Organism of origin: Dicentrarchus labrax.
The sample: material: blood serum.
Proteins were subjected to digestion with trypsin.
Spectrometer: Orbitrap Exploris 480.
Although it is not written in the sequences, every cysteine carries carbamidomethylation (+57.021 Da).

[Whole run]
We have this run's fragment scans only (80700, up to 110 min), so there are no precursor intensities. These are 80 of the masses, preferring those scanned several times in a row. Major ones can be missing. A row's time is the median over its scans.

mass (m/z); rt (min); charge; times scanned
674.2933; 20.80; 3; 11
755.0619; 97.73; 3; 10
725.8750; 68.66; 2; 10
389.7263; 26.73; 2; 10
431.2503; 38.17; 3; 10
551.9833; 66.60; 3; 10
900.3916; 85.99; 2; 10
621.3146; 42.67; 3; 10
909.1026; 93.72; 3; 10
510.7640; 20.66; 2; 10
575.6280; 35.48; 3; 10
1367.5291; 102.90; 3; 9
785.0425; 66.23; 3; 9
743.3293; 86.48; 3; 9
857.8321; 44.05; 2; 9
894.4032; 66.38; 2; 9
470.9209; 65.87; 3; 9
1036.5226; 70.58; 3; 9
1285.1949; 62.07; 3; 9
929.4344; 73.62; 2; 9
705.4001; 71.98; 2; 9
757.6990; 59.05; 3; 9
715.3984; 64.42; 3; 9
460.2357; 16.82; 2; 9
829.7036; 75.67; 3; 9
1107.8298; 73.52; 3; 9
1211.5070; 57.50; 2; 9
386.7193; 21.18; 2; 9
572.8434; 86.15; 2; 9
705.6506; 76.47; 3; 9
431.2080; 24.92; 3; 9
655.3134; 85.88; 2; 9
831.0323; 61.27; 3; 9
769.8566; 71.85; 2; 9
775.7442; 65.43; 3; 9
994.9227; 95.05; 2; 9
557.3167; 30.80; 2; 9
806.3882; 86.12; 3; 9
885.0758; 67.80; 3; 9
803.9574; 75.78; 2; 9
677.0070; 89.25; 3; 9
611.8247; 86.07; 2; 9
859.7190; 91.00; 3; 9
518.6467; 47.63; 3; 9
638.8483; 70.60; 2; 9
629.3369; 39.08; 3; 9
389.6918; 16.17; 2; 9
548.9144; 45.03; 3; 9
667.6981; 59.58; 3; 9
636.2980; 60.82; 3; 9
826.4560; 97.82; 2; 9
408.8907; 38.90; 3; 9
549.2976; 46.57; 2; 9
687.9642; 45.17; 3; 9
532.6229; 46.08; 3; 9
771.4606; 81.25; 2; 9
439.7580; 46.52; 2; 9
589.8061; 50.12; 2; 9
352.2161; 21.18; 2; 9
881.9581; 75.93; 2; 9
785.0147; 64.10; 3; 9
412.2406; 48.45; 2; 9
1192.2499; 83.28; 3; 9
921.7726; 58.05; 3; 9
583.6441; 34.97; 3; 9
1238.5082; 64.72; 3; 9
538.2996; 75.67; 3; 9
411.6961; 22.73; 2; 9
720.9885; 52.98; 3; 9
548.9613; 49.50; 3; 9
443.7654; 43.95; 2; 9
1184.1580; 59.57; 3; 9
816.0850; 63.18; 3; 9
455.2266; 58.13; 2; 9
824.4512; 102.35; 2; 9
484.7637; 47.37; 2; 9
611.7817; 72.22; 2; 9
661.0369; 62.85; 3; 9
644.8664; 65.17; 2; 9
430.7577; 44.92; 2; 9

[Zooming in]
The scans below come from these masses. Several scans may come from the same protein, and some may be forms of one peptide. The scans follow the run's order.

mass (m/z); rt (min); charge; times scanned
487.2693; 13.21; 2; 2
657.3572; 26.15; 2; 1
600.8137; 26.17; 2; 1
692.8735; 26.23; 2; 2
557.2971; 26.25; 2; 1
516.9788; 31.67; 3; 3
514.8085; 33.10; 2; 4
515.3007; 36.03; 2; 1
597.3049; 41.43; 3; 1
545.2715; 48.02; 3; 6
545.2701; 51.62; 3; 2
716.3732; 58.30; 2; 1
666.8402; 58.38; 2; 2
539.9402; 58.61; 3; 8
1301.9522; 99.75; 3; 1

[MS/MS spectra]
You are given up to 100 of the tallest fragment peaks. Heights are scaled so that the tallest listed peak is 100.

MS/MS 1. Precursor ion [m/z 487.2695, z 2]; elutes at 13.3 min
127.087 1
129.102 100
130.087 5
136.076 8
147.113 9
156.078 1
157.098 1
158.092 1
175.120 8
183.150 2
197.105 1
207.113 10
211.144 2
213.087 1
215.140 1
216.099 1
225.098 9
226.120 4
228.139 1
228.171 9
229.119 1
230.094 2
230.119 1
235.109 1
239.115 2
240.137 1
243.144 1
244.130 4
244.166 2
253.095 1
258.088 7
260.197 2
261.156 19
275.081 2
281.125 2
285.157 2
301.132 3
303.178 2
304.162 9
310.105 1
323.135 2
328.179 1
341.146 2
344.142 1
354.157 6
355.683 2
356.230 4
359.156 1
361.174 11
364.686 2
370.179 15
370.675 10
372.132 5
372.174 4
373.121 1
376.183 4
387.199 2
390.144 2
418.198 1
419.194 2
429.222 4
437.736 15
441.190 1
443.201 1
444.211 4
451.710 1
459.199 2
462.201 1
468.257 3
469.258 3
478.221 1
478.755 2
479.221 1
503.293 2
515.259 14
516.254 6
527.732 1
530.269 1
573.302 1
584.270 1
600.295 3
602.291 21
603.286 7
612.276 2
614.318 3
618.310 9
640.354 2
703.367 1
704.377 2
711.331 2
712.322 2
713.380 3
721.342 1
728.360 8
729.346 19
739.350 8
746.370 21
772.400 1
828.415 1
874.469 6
Peaks accounted for: 147.11 is y1 +K, 261.16 is y2 +N, 376.18 is y3 +D, 618.31 is y5 +EL, 746.37 is y6 +Q, 874.47 is y7 +K, 437.74 is y7^2, 228.17 is b2 +VK, 356.23 is b3 +Q, 713.38 is b6 +ELD, 129.10 is y1-18, 130.09 is y1-17, 243.14 is y2-18, 244.13 is y2-17, 359.16 is y3-17, 600.30 is y5-18, 728.36 is y6-18, 729.35 is y6-17, 364.69 is y6-18^2, 429.22 is y7-17^2, 211.14 is b2-17, 478.76 is parent-17^2
Call: VKQELDNK (confidence 99%)
Another precursor seems to contribute: AYHSPNER, 2+, precursor 487.23. Ions: 175.12 is y1, 235.11 is b2, 304.16 is y2, 459.20 is b4, 515.26 is y4, 602.29 is y5, 739.35 is y6

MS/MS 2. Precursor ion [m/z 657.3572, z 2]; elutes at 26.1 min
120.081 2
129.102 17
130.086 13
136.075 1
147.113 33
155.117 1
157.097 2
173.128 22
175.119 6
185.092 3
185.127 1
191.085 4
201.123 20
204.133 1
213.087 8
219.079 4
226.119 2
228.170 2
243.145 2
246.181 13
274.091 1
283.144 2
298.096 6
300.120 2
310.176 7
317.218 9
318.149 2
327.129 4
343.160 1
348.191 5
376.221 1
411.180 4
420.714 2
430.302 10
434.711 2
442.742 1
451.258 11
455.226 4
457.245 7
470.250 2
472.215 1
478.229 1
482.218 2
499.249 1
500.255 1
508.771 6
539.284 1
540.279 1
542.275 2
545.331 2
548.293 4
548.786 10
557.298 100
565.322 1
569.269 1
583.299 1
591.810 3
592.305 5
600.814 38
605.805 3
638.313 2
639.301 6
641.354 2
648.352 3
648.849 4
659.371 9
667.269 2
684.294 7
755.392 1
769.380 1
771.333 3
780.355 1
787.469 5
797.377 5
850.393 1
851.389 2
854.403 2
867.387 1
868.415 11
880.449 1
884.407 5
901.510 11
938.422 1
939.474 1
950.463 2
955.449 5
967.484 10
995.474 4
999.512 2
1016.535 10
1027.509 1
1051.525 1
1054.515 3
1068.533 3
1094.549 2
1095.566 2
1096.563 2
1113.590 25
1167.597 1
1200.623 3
Peaks accounted for: 147.11 is y1 +K, 246.18 is y2 +V, 317.22 is y3 +A, 430.30 is y4 +I, 545.33 is y5 +D, 659.37 is y6 +N, 787.47 is y7 +K, 901.51 is y8 +N, 451.26 is y8^2, 1016.54 is y9 +D, 508.77 is y9^2, 1113.59 is y10 +P, 557.30 is y10^2, 1200.62 is y11 +S, 600.81 is y11^2, 201.12 is b2 +IS, 769.38 is b7, 884.41 is b8 +D, 499.25 is b9^2 +I, 1068.53 is b10 +A, 1167.60 is b11 +V, 129.10 is y1-18, 130.09 is y1-17, 228.17 is y2-18, 442.74 is y8-17^2, 999.51 is y9-17, 500.26 is y9-17^2, 1096.56 is y10-17, 548.29 is y10-18^2, 548.79 is y10-17^2, 591.81 is y11-18^2, 592.31 is y11-17^2, 638.31 is b6-17, 867.39 is b8-17, 173.13 is a2, 648.35 is parent-18^2, 648.85 is parent-17^2, 157.10 is int(SP-28), 185.09 is int(SP), 185.13 is int(IA), 213.09 is int(PD), 243.15 is int(NK), 300.12 is int(SPD), 327.13 is int(PDN), 343.16 is int(NDI), 455.23 is int(PDNK), 472.22 is int(DNKN), 569.27 is int(PDNKN), 684.29 is int(PDNKND)
Call: ISPDNKNDIAVK (confidence 99%)

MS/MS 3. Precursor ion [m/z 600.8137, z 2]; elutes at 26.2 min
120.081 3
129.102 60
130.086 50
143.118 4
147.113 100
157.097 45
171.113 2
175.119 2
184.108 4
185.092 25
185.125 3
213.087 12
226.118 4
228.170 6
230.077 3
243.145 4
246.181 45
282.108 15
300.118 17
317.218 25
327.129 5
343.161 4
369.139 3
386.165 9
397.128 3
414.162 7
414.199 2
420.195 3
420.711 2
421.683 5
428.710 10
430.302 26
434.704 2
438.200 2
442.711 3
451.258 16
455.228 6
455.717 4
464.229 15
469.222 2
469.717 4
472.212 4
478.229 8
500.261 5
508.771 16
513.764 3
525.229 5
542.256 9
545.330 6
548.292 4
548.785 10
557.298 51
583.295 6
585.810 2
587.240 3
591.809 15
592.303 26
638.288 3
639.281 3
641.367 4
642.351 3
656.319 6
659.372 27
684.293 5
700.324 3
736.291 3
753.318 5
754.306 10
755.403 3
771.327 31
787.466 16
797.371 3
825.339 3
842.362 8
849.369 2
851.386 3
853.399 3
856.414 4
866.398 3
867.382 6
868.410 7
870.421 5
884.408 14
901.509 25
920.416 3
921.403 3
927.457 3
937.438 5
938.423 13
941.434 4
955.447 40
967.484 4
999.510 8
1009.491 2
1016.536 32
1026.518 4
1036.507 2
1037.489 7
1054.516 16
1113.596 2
Relative to scan 2, this peptide measures about 113.09 Da lighter. Recurring here: scan 2's y6, y7, y8, y8^2, y9, y9^2, y10 and y10^2. Shifted by that mass, divided by the ion's charge: scan 2's b8 to 771.33 (b7 here), b9^2 to 442.71 (b8^2 here), b10 to 955.45 (b9 here), b11 to 1054.52 (b10 here).
Peaks accounted for: 147.11 is y1 +K, 246.18 is y2 +V, 317.22 is y3 +A, 430.30 is y4 +I, 545.33 is y5 +D, 659.37 is y6 +N, 787.47 is y7 +K, 901.51 is y8 +N, 451.26 is y8^2, 1016.54 is y9 +D, 508.77 is y9^2, 1113.60 is y10 +P, 557.30 is y10^2, 185.09 is b2 +SP, 300.12 is b3 +D, 414.16 is b4 +N, 542.26 is b5 +K, 771.33 is b7 +ND, 386.17 is b7^2, 884.41 is b8 +I, 442.71 is b8^2, 955.45 is b9 +A, 478.23 is b9^2, 1054.52 is b10 +V, 129.10 is y1-18, 130.09 is y1-17, 228.17 is y2-18, 641.37 is y6-18, 642.35 is y6-17, 999.51 is y9-17, 500.26 is y9-17^2, 548.29 is y10-18^2, 548.79 is y10-17^2, 282.11 is b3-18, 525.23 is b5-17, 638.29 is b6-18, 753.32 is b7-18, 754.31 is b7-17, 866.40 is b8-18, 867.38 is b8-17, 937.44 is b9-18, 938.42 is b9-17, 469.22 is b9-18^2, 469.72 is b9-17^2, 1036.51 is b10-18, 1037.49 is b10-17, 157.10 is a2, 856.41 is a8, 927.46 is a9, 1026.52 is a10, 591.81 is parent-18^2, 592.30 is parent-17^2, 143.12 is int(AV-28), 171.11 is int(AV), 213.09 is int(PD), 230.08 is int(DN), 243.15 is int(NK), 327.13 is int(PDN), 343.16 is int(NDI), 414.20 is int(NDIA), 455.23 is int(PDNK), 472.21 is int(DNKN), 684.29 is int(PDNKND)
Call: SPDNKNDIAVK (confidence 99%)

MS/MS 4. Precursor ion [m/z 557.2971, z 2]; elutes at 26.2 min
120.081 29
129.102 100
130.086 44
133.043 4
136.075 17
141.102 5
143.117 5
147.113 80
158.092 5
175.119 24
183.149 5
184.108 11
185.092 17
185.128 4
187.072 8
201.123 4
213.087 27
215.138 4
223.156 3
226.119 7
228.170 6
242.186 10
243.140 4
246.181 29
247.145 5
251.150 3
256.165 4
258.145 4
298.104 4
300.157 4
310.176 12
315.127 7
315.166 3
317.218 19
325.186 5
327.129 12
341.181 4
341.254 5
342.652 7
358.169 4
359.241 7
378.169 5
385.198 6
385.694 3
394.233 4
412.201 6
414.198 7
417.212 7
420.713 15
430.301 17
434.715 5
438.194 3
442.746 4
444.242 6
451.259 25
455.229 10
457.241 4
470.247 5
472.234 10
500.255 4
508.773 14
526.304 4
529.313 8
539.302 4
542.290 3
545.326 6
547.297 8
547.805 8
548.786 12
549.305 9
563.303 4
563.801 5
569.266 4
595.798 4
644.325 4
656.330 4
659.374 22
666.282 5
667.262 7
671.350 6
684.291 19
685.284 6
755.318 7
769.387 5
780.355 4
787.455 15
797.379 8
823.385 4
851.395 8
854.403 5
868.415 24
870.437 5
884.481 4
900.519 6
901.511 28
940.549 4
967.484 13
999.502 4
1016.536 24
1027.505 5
Against scan 3, this peptide measures about 87.03 Da lighter. The peaks in common include that scan's y3, y4, y5, y6, y8, y8^2, y9 and y9^2. Shifted by that mass, divided by the ion's charge: scan 3's b3 to 213.09 (b2 here), b4 to 327.13 (b3 here), b5 to 455.23 (b4 here), b7 to 684.29 (b6 here), b7^2 to 342.65 (b6^2 here).
Peaks accounted for: 147.11 is y1 +K, 246.18 is y2 +V, 317.22 is y3 +A, 430.30 is y4 +I, 545.33 is y5 +D, 659.37 is y6 +N, 394.23 is y7^2 +K, 901.51 is y8 +N, 451.26 is y8^2, 1016.54 is y9 +D, 508.77 is y9^2, 213.09 is b2 +PD, 327.13 is b3 +N, 455.23 is b4 +K, 569.27 is b5 +N, 684.29 is b6 +D, 342.65 is b6^2, 797.38 is b7 +I, 868.42 is b8 +A, 434.72 is b8^2, 967.48 is b9 +V, 129.10 is y1-18, 130.09 is y1-17, 228.17 is y2-18, 884.48 is y8-17, 442.75 is y8-17^2, 999.50 is y9-17, 500.26 is y9-17^2, 438.19 is b4-17, 666.28 is b6-18, 667.26 is b6-17, 780.36 is b7-17, 851.40 is b8-17, 185.09 is a2, 769.39 is a7, 548.79 is parent-17^2, 185.13 is int(IA), 300.16 is int(DIA), 358.17 is int(DNK), 414.20 is int(NDIA)
Call: PDNKNDIAVK (confidence 99%)

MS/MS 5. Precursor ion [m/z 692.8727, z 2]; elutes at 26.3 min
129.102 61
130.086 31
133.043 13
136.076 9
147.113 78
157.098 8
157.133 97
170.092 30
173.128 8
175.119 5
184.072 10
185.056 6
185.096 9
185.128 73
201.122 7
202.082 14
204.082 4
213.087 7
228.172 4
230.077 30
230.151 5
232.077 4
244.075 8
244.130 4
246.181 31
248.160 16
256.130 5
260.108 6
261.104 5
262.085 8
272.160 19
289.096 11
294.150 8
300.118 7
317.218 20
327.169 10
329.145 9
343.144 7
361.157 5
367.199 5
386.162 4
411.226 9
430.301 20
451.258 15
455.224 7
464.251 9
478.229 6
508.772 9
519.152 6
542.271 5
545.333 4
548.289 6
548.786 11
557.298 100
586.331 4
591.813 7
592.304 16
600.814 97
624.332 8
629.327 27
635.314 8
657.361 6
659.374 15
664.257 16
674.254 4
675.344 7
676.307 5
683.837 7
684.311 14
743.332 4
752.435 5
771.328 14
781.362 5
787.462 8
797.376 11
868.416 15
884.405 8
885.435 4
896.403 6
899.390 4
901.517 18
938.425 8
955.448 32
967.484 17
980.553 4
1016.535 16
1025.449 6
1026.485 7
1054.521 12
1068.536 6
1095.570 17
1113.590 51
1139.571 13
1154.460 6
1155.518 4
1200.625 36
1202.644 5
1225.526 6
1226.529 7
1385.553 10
Compared with scan 2, the neutral mass is about 71.03 Da heavier. Recurring here: that scan's y8, y8^2, y9, y9^2, y10, y10^2, y11 and y11^2. Moved by the same mass: scan 2's b2 to 272.16 (b3 here), b8 to 955.45 (b9 here), b10 to 1139.57 (b11 here).
Peaks accounted for: 147.11 is y1 +K, 246.18 is y2 +V, 317.22 is y3 +A, 430.30 is y4 +I, 545.33 is y5 +D, 659.37 is y6 +N, 787.46 is y7 +K, 901.52 is y8 +N, 451.26 is y8^2, 1016.54 is y9 +D, 508.77 is y9^2, 1113.59 is y10 +P, 557.30 is y10^2, 1200.63 is y11 +S, 600.81 is y11^2, 657.36 is y12^2 +I, 185.13 is b2 +AI, 272.16 is b3 +S, 955.45 is b9, 478.23 is b9^2, 1068.54 is b10 +I, 1139.57 is b11 +A, 129.10 is y1-18, 130.09 is y1-17, 228.17 is y2-18, 1095.57 is y10-18, 548.29 is y10-18^2, 548.79 is y10-17^2, 591.81 is y11-18^2, 592.30 is y11-17^2, 938.43 is b9-17, 157.13 is a2, 173.13 is int(IS-28), 201.12 is int(IS), 202.08 is int(DN-28), 213.09 is int(PD), 230.08 is int(DN), 300.12 is int(SPD), 455.22 is int(PDNK)
Call: AISPDNKNDIAVK (confidence 99%)

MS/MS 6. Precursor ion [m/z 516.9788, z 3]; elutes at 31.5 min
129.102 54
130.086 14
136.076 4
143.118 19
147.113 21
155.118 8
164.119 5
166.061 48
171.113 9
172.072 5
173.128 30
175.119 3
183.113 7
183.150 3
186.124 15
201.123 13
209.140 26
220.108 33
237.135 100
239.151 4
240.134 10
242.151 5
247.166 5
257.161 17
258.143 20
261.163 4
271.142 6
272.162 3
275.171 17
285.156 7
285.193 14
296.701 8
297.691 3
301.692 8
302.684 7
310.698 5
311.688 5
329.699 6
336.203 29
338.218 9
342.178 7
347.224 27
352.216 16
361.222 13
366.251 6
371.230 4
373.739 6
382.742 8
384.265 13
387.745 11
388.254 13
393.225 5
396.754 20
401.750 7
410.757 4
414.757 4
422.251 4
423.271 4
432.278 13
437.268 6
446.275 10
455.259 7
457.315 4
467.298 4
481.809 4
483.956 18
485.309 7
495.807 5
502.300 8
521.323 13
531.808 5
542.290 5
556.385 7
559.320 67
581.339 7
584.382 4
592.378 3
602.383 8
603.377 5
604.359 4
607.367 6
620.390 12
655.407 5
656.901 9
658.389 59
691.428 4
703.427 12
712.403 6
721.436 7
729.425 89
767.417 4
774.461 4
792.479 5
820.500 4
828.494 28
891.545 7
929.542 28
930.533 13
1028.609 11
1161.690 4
Peaks accounted for: 147.11 is y1 +K, 275.17 is y2 +Q, 388.25 is y3 +I, 502.30 is y4 +N, 559.32 is y5 +G, 658.39 is y6 +V, 329.70 is y6^2, 729.43 is y7 +A, 828.49 is y8 +V, 929.54 is y9 +T, 1028.61 is y10 +V, 607.37 is y12^2 +GK, 656.90 is y13^2 +V, 483.96 is y14^3 +H, 237.14 is b2 +VH, 336.20 is b3 +V, 393.23 is b4 +G, 521.32 is b5 +K, 261.16 is b5^2, 620.39 is b6 +V, 310.70 is b6^2, 721.44 is b7 +T, 361.22 is b7^2, 820.50 is b8 +V, 410.76 is b8^2, 891.55 is b9 +A, 446.28 is b9^2, 495.81 is b10^2 +V, 581.34 is b12^2 +GN, 129.10 is y1-18, 130.09 is y1-17, 257.16 is y2-18, 258.14 is y2-17, 371.23 is y3-17, 542.29 is y5-17, 712.40 is y7-17, 602.38 is b6-18, 301.69 is b6-18^2, 703.43 is b7-18, 352.22 is b7-18^2, 401.75 is b8-18^2, 437.27 is b9-18^2, 209.14 is a2, 143.12 is int(VA-28), 171.11 is int(VA), 172.07 is int(GN), 173.13 is int(VT-28), 183.11 is int(VT-18), 186.12 is int(GK), 201.12 is int(VT), 242.15 is int(IQ), 271.14 is int(VGN), 272.16 is int(TVA), 285.16 is int(GNI), 285.19 is int(VGK), 342.18 is int(AVGN), 422.25 is int(HVGK)
Call: VHVGKVTVAVGNIQK (confidence 99%)

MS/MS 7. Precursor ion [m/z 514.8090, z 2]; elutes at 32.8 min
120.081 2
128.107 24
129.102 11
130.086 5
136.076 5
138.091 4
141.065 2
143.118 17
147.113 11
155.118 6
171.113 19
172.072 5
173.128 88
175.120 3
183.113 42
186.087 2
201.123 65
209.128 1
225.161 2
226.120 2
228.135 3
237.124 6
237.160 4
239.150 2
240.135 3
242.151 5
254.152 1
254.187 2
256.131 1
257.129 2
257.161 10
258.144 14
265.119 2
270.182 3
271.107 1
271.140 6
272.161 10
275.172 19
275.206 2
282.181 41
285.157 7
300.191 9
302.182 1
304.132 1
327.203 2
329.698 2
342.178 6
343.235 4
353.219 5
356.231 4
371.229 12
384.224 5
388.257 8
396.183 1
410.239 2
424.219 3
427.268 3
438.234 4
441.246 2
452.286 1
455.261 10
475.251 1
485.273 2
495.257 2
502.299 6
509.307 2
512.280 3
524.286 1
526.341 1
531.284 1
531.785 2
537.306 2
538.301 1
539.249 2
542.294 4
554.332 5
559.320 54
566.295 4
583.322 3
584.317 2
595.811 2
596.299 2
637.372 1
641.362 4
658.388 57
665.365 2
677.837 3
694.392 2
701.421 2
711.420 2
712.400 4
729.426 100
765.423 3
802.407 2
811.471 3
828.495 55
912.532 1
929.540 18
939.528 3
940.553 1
Relative to scan 6, the neutral mass is about 520.31 Da lighter. The peaks in common include scan 6's y3, y4, y5, y6, y6^2, y7, y8 and y9. Shifted by that mass: that scan's b7 to 201.12 (b2 here), b8 to 300.19 (b3 here), b9 to 371.23 (b4 here).
Peaks accounted for: 147.11 is y1 +K, 275.17 is y2 +Q, 388.26 is y3 +I, 502.30 is y4 +N, 559.32 is y5 +G, 658.39 is y6 +V, 329.70 is y6^2, 729.43 is y7 +A, 828.50 is y8 +V, 929.54 is y9 +T, 201.12 is b2 +VT, 300.19 is b3 +V, 371.23 is b4 +A, 641.36 is b7 +VGN, 129.10 is y1-18, 130.09 is y1-17, 257.16 is y2-18, 258.14 is y2-17, 485.27 is y4-17, 542.29 is y5-17, 712.40 is y7-17, 811.47 is y8-17, 183.11 is b2-18, 282.18 is b3-18, 353.22 is b4-18, 452.29 is b5-18, 509.31 is b6-18, 173.13 is a2, 343.24 is a4, 143.12 is int(VA-28), 171.11 is int(VA), 172.07 is int(GN), 228.14 is int(NI), 242.15 is int(IQ), 254.15 is int(TVA-18), 270.18 is int(VAV), 271.14 is int(VGN), 272.16 is int(TVA), 285.16 is int(GNI), 327.20 is int(VAVG), 342.18 is int(AVGN), 384.22 is int(VGNI)
Call: VTVAVGNIQK (confidence 99%)

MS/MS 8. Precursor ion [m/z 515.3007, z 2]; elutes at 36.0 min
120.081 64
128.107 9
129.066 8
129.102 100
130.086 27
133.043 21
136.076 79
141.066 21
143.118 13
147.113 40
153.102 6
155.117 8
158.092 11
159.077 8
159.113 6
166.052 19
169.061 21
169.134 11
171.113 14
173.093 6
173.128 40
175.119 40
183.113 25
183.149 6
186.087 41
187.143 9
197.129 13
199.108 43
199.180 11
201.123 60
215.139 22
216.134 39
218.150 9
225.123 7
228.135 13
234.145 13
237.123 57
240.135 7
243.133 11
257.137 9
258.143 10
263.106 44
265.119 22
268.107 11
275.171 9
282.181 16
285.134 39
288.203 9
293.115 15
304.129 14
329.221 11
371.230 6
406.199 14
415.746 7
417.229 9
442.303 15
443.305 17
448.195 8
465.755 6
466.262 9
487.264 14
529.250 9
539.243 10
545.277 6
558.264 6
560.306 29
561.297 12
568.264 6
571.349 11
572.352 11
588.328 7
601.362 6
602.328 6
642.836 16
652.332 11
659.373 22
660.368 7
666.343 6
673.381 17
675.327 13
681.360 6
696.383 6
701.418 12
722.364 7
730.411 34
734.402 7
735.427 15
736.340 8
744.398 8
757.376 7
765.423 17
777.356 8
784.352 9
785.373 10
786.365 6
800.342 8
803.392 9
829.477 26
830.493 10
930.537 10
Compared with scan 7, the neutral mass is about 0.98 Da heavier. Shared peaks include scan 7's b2, b4, y1 and y2. Shifted by that mass: scan 7's y5 to 560.31, y6 to 659.37, y7 to 730.41, y8 to 829.48, y9 to 930.54.
Peaks accounted for: 147.11 is y1 +K, 275.17 is y2 +Q, 560.31 is y5 +GN[+0.9840]I, 659.37 is y6 +V, 730.41 is y7 +A, 829.48 is y8 +V, 930.54 is y9 +T, 201.12 is b2 +VT, 371.23 is b4 +VA, 129.10 is y1-18, 130.09 is y1-17, 258.14 is y2-17, 183.11 is b2-18, 282.18 is b3-18, 173.13 is a2, 228.14 is int(AVG)
Call: VTVAVGN[+0.9840]IQK (confidence 85%); else VTVAVGNIQ[+0.9840]K (confidence 10%)

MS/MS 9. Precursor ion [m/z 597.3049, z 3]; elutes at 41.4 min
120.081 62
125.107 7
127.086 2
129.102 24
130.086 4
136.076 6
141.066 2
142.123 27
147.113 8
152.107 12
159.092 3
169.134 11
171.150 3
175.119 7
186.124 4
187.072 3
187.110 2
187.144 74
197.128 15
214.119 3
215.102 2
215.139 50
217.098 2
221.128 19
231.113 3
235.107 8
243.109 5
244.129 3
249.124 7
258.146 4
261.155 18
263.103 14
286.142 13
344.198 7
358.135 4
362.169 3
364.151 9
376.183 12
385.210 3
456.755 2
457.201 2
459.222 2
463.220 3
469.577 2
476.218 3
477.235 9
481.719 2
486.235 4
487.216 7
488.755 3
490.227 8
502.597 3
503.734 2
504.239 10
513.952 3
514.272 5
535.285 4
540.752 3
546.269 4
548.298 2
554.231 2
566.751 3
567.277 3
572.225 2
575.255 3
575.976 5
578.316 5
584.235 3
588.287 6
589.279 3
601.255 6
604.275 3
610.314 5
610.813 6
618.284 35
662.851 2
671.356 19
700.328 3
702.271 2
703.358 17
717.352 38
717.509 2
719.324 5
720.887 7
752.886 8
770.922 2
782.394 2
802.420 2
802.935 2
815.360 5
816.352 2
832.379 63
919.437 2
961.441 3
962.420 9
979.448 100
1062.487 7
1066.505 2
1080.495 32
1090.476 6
Peaks accounted for: 175.12 is y1 +R, 488.76 is y8^2, 546.27 is y9^2 +D, 610.31 is y10^2 +K, 703.36 is y11^2 +W, 752.89 is y12^2 +V, 802.42 is y13^2 +V, 535.29 is y13^3, 187.07 is b2 +AD, 286.14 is b3 +V, 385.21 is b4 +V, 717.35 is y6-17, 456.76 is y8-64^2, 514.27 is y9-64^2, 578.32 is y10-64^2, 671.36 is y11-64^2, 720.89 is y12-64^2, 463.22 is b8-18^2, 258.15 is a3, 575.98 is parent-64^3, 159.09 is Imm-W, 610.81 is y10^2 isotope
Call: ADVVWKDEIM[+15.9949]NAARR (confidence 90%)
Another precursor seems to contribute: LTFDVNQDNK, 2+, precursor 597.29. Ions: 147.11 is y1, 215.14 is b2, 261.16 is y2, 376.18 is y3, 477.24 is b4, 504.24 is y4, 618.28 is y5, 832.38 is y7, 979.45 is y8, 1080.50 is y9

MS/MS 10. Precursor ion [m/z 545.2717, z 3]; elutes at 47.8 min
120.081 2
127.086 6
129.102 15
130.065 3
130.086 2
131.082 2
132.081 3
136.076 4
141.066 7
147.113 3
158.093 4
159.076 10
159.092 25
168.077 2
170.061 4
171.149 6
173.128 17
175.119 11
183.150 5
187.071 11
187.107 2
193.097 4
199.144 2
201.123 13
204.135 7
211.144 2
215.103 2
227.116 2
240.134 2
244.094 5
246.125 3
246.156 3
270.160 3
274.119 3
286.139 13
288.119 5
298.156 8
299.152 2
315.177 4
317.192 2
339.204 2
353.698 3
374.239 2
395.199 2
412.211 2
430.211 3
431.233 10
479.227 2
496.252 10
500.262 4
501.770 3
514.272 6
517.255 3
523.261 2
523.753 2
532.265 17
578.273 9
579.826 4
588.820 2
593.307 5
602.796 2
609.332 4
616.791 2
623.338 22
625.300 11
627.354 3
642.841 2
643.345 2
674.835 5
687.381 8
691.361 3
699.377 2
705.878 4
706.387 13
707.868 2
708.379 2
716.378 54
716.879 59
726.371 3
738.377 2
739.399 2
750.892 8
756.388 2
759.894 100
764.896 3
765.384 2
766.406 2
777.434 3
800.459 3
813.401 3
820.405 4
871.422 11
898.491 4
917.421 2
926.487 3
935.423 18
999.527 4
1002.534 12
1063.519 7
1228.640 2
Relative to scan 9, this peptide measures about 156.10 Da lighter. Shared peaks include that scan's b2, b3 and y1. Shifted by that mass, divided by the ion's charge: scan 9's y10^2 to 532.27 (y9^2 here), y11^2 to 625.30 (y10^2 here), y12^2 to 674.84 (y11^2 here).
Peaks accounted for: 175.12 is y1 +R, 246.16 is y2 +A, 317.19 is y3 +A, 431.23 is y4 +N, 578.27 is y5 +M[+15.9949], 691.36 is y6 +I, 820.41 is y7 +E, 935.42 is y8 +D, 1063.52 is y9 +K, 532.27 is y9^2, 625.30 is y10^2 +W, 674.84 is y11^2 +V, 187.07 is b2 +AD, 286.14 is b3 +V, 699.38 is b6 +VWK, 158.09 is y1-17, 514.27 is y5-64, 627.35 is y6-64, 871.42 is y8-64, 917.42 is y8-18, 500.26 is y9-64^2, 523.26 is y9-18^2, 523.75 is y9-17^2, 593.31 is y10-64^2, 616.79 is y10-17^2, 642.84 is y11-64^2, 159.08 is a2, 430.21 is int(WKD), 159.09 is Imm-W, 643.35 is y11-64^2 isotope
Call: ADVVWKDEIM[+15.9949]NAAR (confidence 99%)
Another precursor seems to contribute: ISWSRPQAPITGYR, 3+, precursor 544.63. Ions: 201.12 is b2, 496.25 is y4, 609.33 is y5, 706.39 is y6, 926.49 is b8, 1002.53 is y9

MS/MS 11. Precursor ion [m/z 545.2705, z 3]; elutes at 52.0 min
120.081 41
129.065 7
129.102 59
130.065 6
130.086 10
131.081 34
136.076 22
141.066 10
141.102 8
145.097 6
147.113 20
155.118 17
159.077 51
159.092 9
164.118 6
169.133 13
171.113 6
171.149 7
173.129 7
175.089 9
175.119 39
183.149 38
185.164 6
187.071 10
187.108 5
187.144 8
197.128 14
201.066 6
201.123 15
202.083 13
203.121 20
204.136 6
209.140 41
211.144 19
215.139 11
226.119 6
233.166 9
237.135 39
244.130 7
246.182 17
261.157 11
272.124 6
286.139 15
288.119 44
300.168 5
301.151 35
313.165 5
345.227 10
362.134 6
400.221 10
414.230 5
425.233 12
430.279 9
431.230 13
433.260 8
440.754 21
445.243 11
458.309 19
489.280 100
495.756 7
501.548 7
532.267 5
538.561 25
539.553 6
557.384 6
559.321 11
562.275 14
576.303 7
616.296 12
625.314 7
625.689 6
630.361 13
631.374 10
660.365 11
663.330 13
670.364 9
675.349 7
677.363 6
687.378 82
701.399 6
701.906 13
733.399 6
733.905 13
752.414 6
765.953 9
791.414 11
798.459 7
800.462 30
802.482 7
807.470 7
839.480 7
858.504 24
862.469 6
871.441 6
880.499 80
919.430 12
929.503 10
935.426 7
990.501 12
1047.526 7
Peaks accounted for: 175.12 is y1 +R, 431.23 is y4 +NAA, 562.28 is y5 +M, 675.35 is y6 +I, 919.43 is y8 +DE, 1047.53 is y9 +K, 187.07 is b2 +AD, 286.14 is b3 +V, 300.17 is y3-17, 616.30 is y10-18^2, 159.08 is a2, 159.09 is Imm-W
Call: ADVVW[+15.9949]KDEIMNAAR (confidence 35%)

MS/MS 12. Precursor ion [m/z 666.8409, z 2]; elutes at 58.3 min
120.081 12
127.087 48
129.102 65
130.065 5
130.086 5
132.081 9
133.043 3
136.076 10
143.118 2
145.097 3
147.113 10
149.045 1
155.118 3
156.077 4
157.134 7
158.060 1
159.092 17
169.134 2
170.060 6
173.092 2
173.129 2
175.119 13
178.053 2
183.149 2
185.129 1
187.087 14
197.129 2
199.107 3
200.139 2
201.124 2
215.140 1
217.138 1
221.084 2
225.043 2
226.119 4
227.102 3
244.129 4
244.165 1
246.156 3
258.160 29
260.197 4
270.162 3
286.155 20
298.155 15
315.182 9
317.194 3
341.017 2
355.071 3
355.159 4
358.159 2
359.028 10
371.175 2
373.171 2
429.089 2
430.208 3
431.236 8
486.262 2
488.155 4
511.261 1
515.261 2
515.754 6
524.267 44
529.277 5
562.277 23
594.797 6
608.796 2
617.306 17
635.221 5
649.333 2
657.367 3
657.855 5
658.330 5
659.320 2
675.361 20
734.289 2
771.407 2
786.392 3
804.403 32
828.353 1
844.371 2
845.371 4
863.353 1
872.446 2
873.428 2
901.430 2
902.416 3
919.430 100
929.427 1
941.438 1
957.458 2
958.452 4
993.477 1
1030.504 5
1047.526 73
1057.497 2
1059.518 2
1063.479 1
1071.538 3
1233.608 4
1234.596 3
Compared with scan 10, this peptide measures about 301.13 Da lighter. Recurring here: scan 10's y1, y2, y3 and y4. Moved by the same mass, divided by the ion's charge: that scan's y11^2 to 524.27 (y9^2 here).
Peaks accounted for: 175.12 is y1 +R, 246.16 is y2 +A, 317.19 is y3 +A, 431.24 is y4 +N, 562.28 is y5 +M, 675.36 is y6 +I, 804.40 is y7 +E, 919.43 is y8 +D, 1047.53 is y9 +K, 524.27 is y9^2, 1233.61 is y10 +W, 617.31 is y10^2, 286.16 is b2 +VW, 529.28 is b4 +KD, 771.41 is b6 +EI, 786.39 is y7-18, 1030.50 is y9-17, 515.26 is y9-18^2, 515.75 is y9-17^2, 608.80 is y10-17^2, 258.16 is a2, 244.13 is int(KD), 315.18 is int(WK), 355.16 is int(KDE-18), 358.16 is int(DEI), 373.17 is int(KDE), 430.21 is int(WKD), 159.09 is Imm-W
Call: VWKDEIMNAAR (confidence 99%)

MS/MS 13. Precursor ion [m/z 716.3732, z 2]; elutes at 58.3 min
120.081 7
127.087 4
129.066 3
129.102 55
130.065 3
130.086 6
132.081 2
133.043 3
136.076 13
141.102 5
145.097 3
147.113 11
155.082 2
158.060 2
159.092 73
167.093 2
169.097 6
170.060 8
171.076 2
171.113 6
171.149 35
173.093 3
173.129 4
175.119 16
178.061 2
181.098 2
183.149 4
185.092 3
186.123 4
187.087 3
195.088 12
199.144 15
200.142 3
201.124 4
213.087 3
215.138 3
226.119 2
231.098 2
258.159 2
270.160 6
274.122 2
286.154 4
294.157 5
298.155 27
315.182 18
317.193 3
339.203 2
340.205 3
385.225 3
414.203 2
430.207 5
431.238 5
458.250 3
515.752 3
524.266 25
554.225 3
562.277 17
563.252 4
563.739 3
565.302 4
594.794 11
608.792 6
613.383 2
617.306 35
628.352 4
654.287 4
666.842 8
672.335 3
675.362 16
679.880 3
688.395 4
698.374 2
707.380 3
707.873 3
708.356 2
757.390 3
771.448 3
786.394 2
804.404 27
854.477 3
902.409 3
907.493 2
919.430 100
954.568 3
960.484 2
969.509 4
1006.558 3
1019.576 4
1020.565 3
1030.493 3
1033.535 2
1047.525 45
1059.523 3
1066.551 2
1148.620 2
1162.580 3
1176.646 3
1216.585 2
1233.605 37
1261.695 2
Compared with scan 12, this peptide measures about 99.06 Da heavier. Recurring here: that scan's y5, y6, y7, y8, y9, y9^2, y10 and y10^2. Shifted by that mass: that scan's b2 to 385.23 (b3 here), b4 to 628.35 (b5 here).
Peaks accounted for: 175.12 is y1 +R, 317.19 is y3 +AA, 431.24 is y4 +N, 562.28 is y5 +M, 675.36 is y6 +I, 804.40 is y7 +E, 919.43 is y8 +D, 1047.53 is y9 +K, 524.27 is y9^2, 1233.61 is y10 +W, 617.31 is y10^2, 666.84 is y11^2 +V, 199.14 is b2 +VV, 385.23 is b3 +W, 628.35 is b5 +KD, 757.39 is b6 +E, 786.39 is y7-18, 902.41 is y8-17, 1030.49 is y9-17, 515.75 is y9-17^2, 1216.59 is y10-17, 608.79 is y10-17^2, 171.15 is a2, 258.16 is int(VW-28), 286.15 is int(VW), 315.18 is int(WK), 430.21 is int(WKD), 159.09 is Imm-W
Call: VVWKDEIMNAAR (confidence 99%)

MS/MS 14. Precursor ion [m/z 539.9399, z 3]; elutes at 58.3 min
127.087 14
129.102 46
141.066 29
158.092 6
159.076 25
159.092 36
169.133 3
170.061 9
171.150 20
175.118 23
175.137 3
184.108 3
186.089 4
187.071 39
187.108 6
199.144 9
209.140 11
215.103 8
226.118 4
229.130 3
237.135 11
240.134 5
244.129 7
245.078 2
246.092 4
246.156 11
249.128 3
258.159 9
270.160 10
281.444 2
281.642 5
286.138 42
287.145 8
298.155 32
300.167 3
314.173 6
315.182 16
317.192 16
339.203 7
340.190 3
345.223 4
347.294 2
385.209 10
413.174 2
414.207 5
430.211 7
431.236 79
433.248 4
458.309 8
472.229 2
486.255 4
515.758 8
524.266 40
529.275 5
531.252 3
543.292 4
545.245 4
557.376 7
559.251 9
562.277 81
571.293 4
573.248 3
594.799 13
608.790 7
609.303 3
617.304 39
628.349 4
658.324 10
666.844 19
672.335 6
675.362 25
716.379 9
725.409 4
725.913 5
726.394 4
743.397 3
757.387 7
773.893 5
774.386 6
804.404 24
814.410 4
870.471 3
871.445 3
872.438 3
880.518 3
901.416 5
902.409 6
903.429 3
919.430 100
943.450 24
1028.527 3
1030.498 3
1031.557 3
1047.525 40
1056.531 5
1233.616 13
Against scan 10, this peptide measures about 16.00 Da lighter. Shared peaks include scan 10's b2, b3, y1, y2, y3 and y4. Shifted by that mass: scan 10's y5 to 562.28, y6 to 675.36, y7 to 804.40, y8 to 919.43, y9 to 1047.53.
Peaks accounted for: 175.12 is y1 +R, 246.16 is y2 +A, 317.19 is y3 +A, 431.24 is y4 +N, 562.28 is y5 +M, 281.64 is y5^2, 675.36 is y6 +I, 804.40 is y7 +E, 919.43 is y8 +D, 1047.53 is y9 +K, 524.27 is y9^2, 1233.62 is y10 +W, 617.30 is y10^2, 666.84 is y11^2 +V, 716.38 is y12^2 +V, 773.89 is y13^2 +D, 187.07 is b2 +AD, 286.14 is b3 +V, 385.21 is b4 +V, 571.29 is b5 +W, 814.41 is b7 +KD, 943.45 is b8 +E, 472.23 is b8^2, 1056.53 is b9 +I, 158.09 is y1-17, 229.13 is y2-17, 300.17 is y3-17, 414.21 is y4-17, 545.25 is y5-17, 658.32 is y6-17, 901.42 is y8-18, 902.41 is y8-17, 1030.50 is y9-17, 515.76 is y9-17^2, 608.79 is y10-17^2, 159.08 is a2, 543.29 is a5, 171.15 is int(VV-28), 186.09 is int(NA), 187.11 is int(DV-28), 199.14 is int(VV), 215.10 is int(DV), 244.13 is int(KD), 245.08 is int(DE), 246.09 is int(MN), 314.17 is int(DVV), 315.18 is int(WK), 430.21 is int(WKD), 486.26 is int(KDEI), 529.28 is int(VWKD), 559.25 is int(WKDE), 159.09 is Imm-W
Call: ADVVWKDEIMNAAR (confidence 99%)

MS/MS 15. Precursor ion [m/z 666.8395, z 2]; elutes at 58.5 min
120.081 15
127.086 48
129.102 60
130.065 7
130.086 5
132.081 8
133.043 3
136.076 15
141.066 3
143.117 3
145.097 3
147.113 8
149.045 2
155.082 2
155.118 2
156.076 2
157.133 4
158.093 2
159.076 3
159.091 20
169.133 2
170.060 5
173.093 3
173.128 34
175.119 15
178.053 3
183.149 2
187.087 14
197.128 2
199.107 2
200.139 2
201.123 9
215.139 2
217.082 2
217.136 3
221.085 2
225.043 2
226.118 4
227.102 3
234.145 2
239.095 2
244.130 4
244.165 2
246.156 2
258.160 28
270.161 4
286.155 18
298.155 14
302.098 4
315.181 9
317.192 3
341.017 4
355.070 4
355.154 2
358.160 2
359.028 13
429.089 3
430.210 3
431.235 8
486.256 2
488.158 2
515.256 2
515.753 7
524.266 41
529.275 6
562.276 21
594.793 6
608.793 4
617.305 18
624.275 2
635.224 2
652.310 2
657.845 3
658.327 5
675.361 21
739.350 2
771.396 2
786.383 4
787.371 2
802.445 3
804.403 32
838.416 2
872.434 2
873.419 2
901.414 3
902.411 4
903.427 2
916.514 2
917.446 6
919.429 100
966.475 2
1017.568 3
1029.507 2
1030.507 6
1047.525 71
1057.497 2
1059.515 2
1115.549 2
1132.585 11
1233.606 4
The same precursor as scan 12 and at about the same time. The peaks in common include scan 12's y5, y6, y7, y8, y9, y9^2, y10 and y10^2.
Peaks accounted for: 175.12 is y1 +R, 246.16 is y2 +A, 317.19 is y3 +A, 431.24 is y4 +N, 562.28 is y5 +M, 675.36 is y6 +I, 804.40 is y7 +E, 919.43 is y8 +D, 1047.53 is y9 +K, 524.27 is y9^2, 1233.61 is y10 +W, 617.31 is y10^2, 286.16 is b2 +VW, 529.28 is b4 +KD, 771.40 is b6 +EI, 158.09 is y1-17, 787.37 is y7-17, 901.41 is y8-18, 902.41 is y8-17, 1029.51 is y9-18, 1030.51 is y9-17, 515.26 is y9-18^2, 515.75 is y9-17^2, 608.79 is y10-17^2, 258.16 is a2, 244.13 is int(KD), 315.18 is int(WK), 358.16 is int(DEI), 430.21 is int(WKD), 486.26 is int(KDEI), 159.09 is Imm-W
Call: VWKDEIMNAAR (confidence 99%)

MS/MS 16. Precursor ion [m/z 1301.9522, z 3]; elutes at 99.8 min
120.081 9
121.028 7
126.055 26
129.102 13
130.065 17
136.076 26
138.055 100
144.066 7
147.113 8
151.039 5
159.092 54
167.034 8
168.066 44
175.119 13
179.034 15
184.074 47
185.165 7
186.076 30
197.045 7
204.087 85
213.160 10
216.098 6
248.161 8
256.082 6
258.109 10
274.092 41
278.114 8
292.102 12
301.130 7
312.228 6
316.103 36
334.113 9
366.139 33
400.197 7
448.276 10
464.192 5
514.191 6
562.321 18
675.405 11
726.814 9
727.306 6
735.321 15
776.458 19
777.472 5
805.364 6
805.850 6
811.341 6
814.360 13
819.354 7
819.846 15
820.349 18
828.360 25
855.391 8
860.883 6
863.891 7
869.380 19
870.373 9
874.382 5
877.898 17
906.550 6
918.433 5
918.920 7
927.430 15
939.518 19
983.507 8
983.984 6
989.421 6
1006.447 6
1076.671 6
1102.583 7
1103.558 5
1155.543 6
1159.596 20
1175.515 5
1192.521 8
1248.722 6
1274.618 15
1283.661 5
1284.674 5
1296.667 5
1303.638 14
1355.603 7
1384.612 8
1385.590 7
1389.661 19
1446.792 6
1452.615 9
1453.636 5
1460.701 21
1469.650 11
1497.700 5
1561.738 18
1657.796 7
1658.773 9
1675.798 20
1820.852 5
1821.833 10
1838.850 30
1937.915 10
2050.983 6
Peaks accounted for: 147.11 is y1 +K, 248.16 is y2 +T, 448.28 is y4 +SL, 562.32 is y5 +N, 675.41 is y6 +L, 776.46 is y7 +T, 939.52 is y8 +Y, 1102.58 is y9 +Y, 1159.60 is y10 +G, 1274.62 is y11 +D, 1389.66 is y12 +D, 1460.70 is y13 +A, 1561.74 is y14 +T, 1675.80 is y15 +N, 1838.85 is y16 +Y, 1937.92 is y17 +V, 2050.98 is y18 +L, 258.11 is b2 +QE, 1006.45 is b8, 1192.52 is b9 +W, 1355.60 is b10 +Y, 1469.65 is b11 +N, 735.32 is b11^2, 828.36 is b12^2 +W, 877.90 is b13^2 +V, 927.43 is b14^2 +V, 983.98 is b15^2 +L, 129.10 is y1-18, 1657.80 is y15-18, 1658.77 is y15-17, 1820.85 is y16-18, 1821.83 is y16-17, 874.38 is b7-17, 989.42 is b8-17, 1175.52 is b9-17, 1452.62 is b11-17, 726.81 is b11-17^2, 819.35 is b12-18^2, 819.85 is b12-17^2, 869.38 is b13-17^2, 918.43 is b14-18^2, 918.92 is b14-17^2, 185.17 is int(VL-28), 213.16 is int(VL), 216.10 is int(NT), 278.11 is int(YN), 301.13 is int(NW), 312.23 is int(VVL), 400.20 is int(NWV), 464.19 is int(WYN), 136.08 is Imm-Y, 159.09 is Imm-W, 820.35 is b12-17^2 isotope
Call: QELDNKYDWYNWVVLVYNTADDGYYTLNSLTK (confidence 99%)

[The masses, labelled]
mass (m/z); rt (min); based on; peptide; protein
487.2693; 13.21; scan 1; VKQELDNK; EGF-like domain-containing protein (A0A8C4H5Z3)
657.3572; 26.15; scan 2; ISPDNKNDIAVK; EGF-like domain-containing protein (A0A8C4H5Z3)
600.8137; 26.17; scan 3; SPDNKNDIAVK; EGF-like domain-containing protein (A0A8C4H5Z3)
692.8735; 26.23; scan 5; AISPDNKNDIAVK; EGF-like domain-containing protein (A0A8C4H5Z3)
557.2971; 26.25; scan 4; PDNKNDIAVK; EGF-like domain-containing protein (A0A8C4H5Z3)
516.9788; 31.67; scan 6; VHVGKVTVAVGNIQK; EGF-like domain-containing protein (A0A8C4H5Z3)
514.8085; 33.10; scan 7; VTVAVGNIQK; EGF-like domain-containing protein (A0A8C4H5Z3)
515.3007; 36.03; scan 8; VTVAVGN[+0.9840]IQK (site uncertain); EGF-like domain-containing protein (A0A8C4H5Z3)
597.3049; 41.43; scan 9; ADVVWKDEIM[+15.9949]NAARR; EGF-like domain-containing protein (A0A8C4H5Z3)
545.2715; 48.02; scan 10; ADVVWKDEIM[+15.9949]NAAR; EGF-like domain-containing protein (A0A8C4H5Z3)
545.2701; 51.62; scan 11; ADVVW[+15.9949]KDEIMNAAR (only a guess); EGF-like domain-containing protein (A0A8C4H5Z3), if the peptide is right
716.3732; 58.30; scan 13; VVWKDEIMNAAR; EGF-like domain-containing protein (A0A8C4H5Z3)
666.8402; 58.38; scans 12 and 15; VWKDEIMNAAR; EGF-like domain-containing protein (A0A8C4H5Z3)
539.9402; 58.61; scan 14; ADVVWKDEIMNAAR; EGF-like domain-containing protein (A0A8C4H5Z3)
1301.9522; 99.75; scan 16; QELDNKYDWYNWVVLVYNTADDGYYTLNSLTK; EGF-like domain-containing protein (A0A8C4H5Z3)

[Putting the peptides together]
- Scans 1, 2, 3, 4, 5, 6, 7, 8, 9, 10, 12, 13, 14, 15 and 16: 12 peptides of EGF-like domain-containing protein (LOC127374539, A0A8C4H5Z3). These scans cover residues 303-379 of its 540 residues. Scan 11 may belong here too.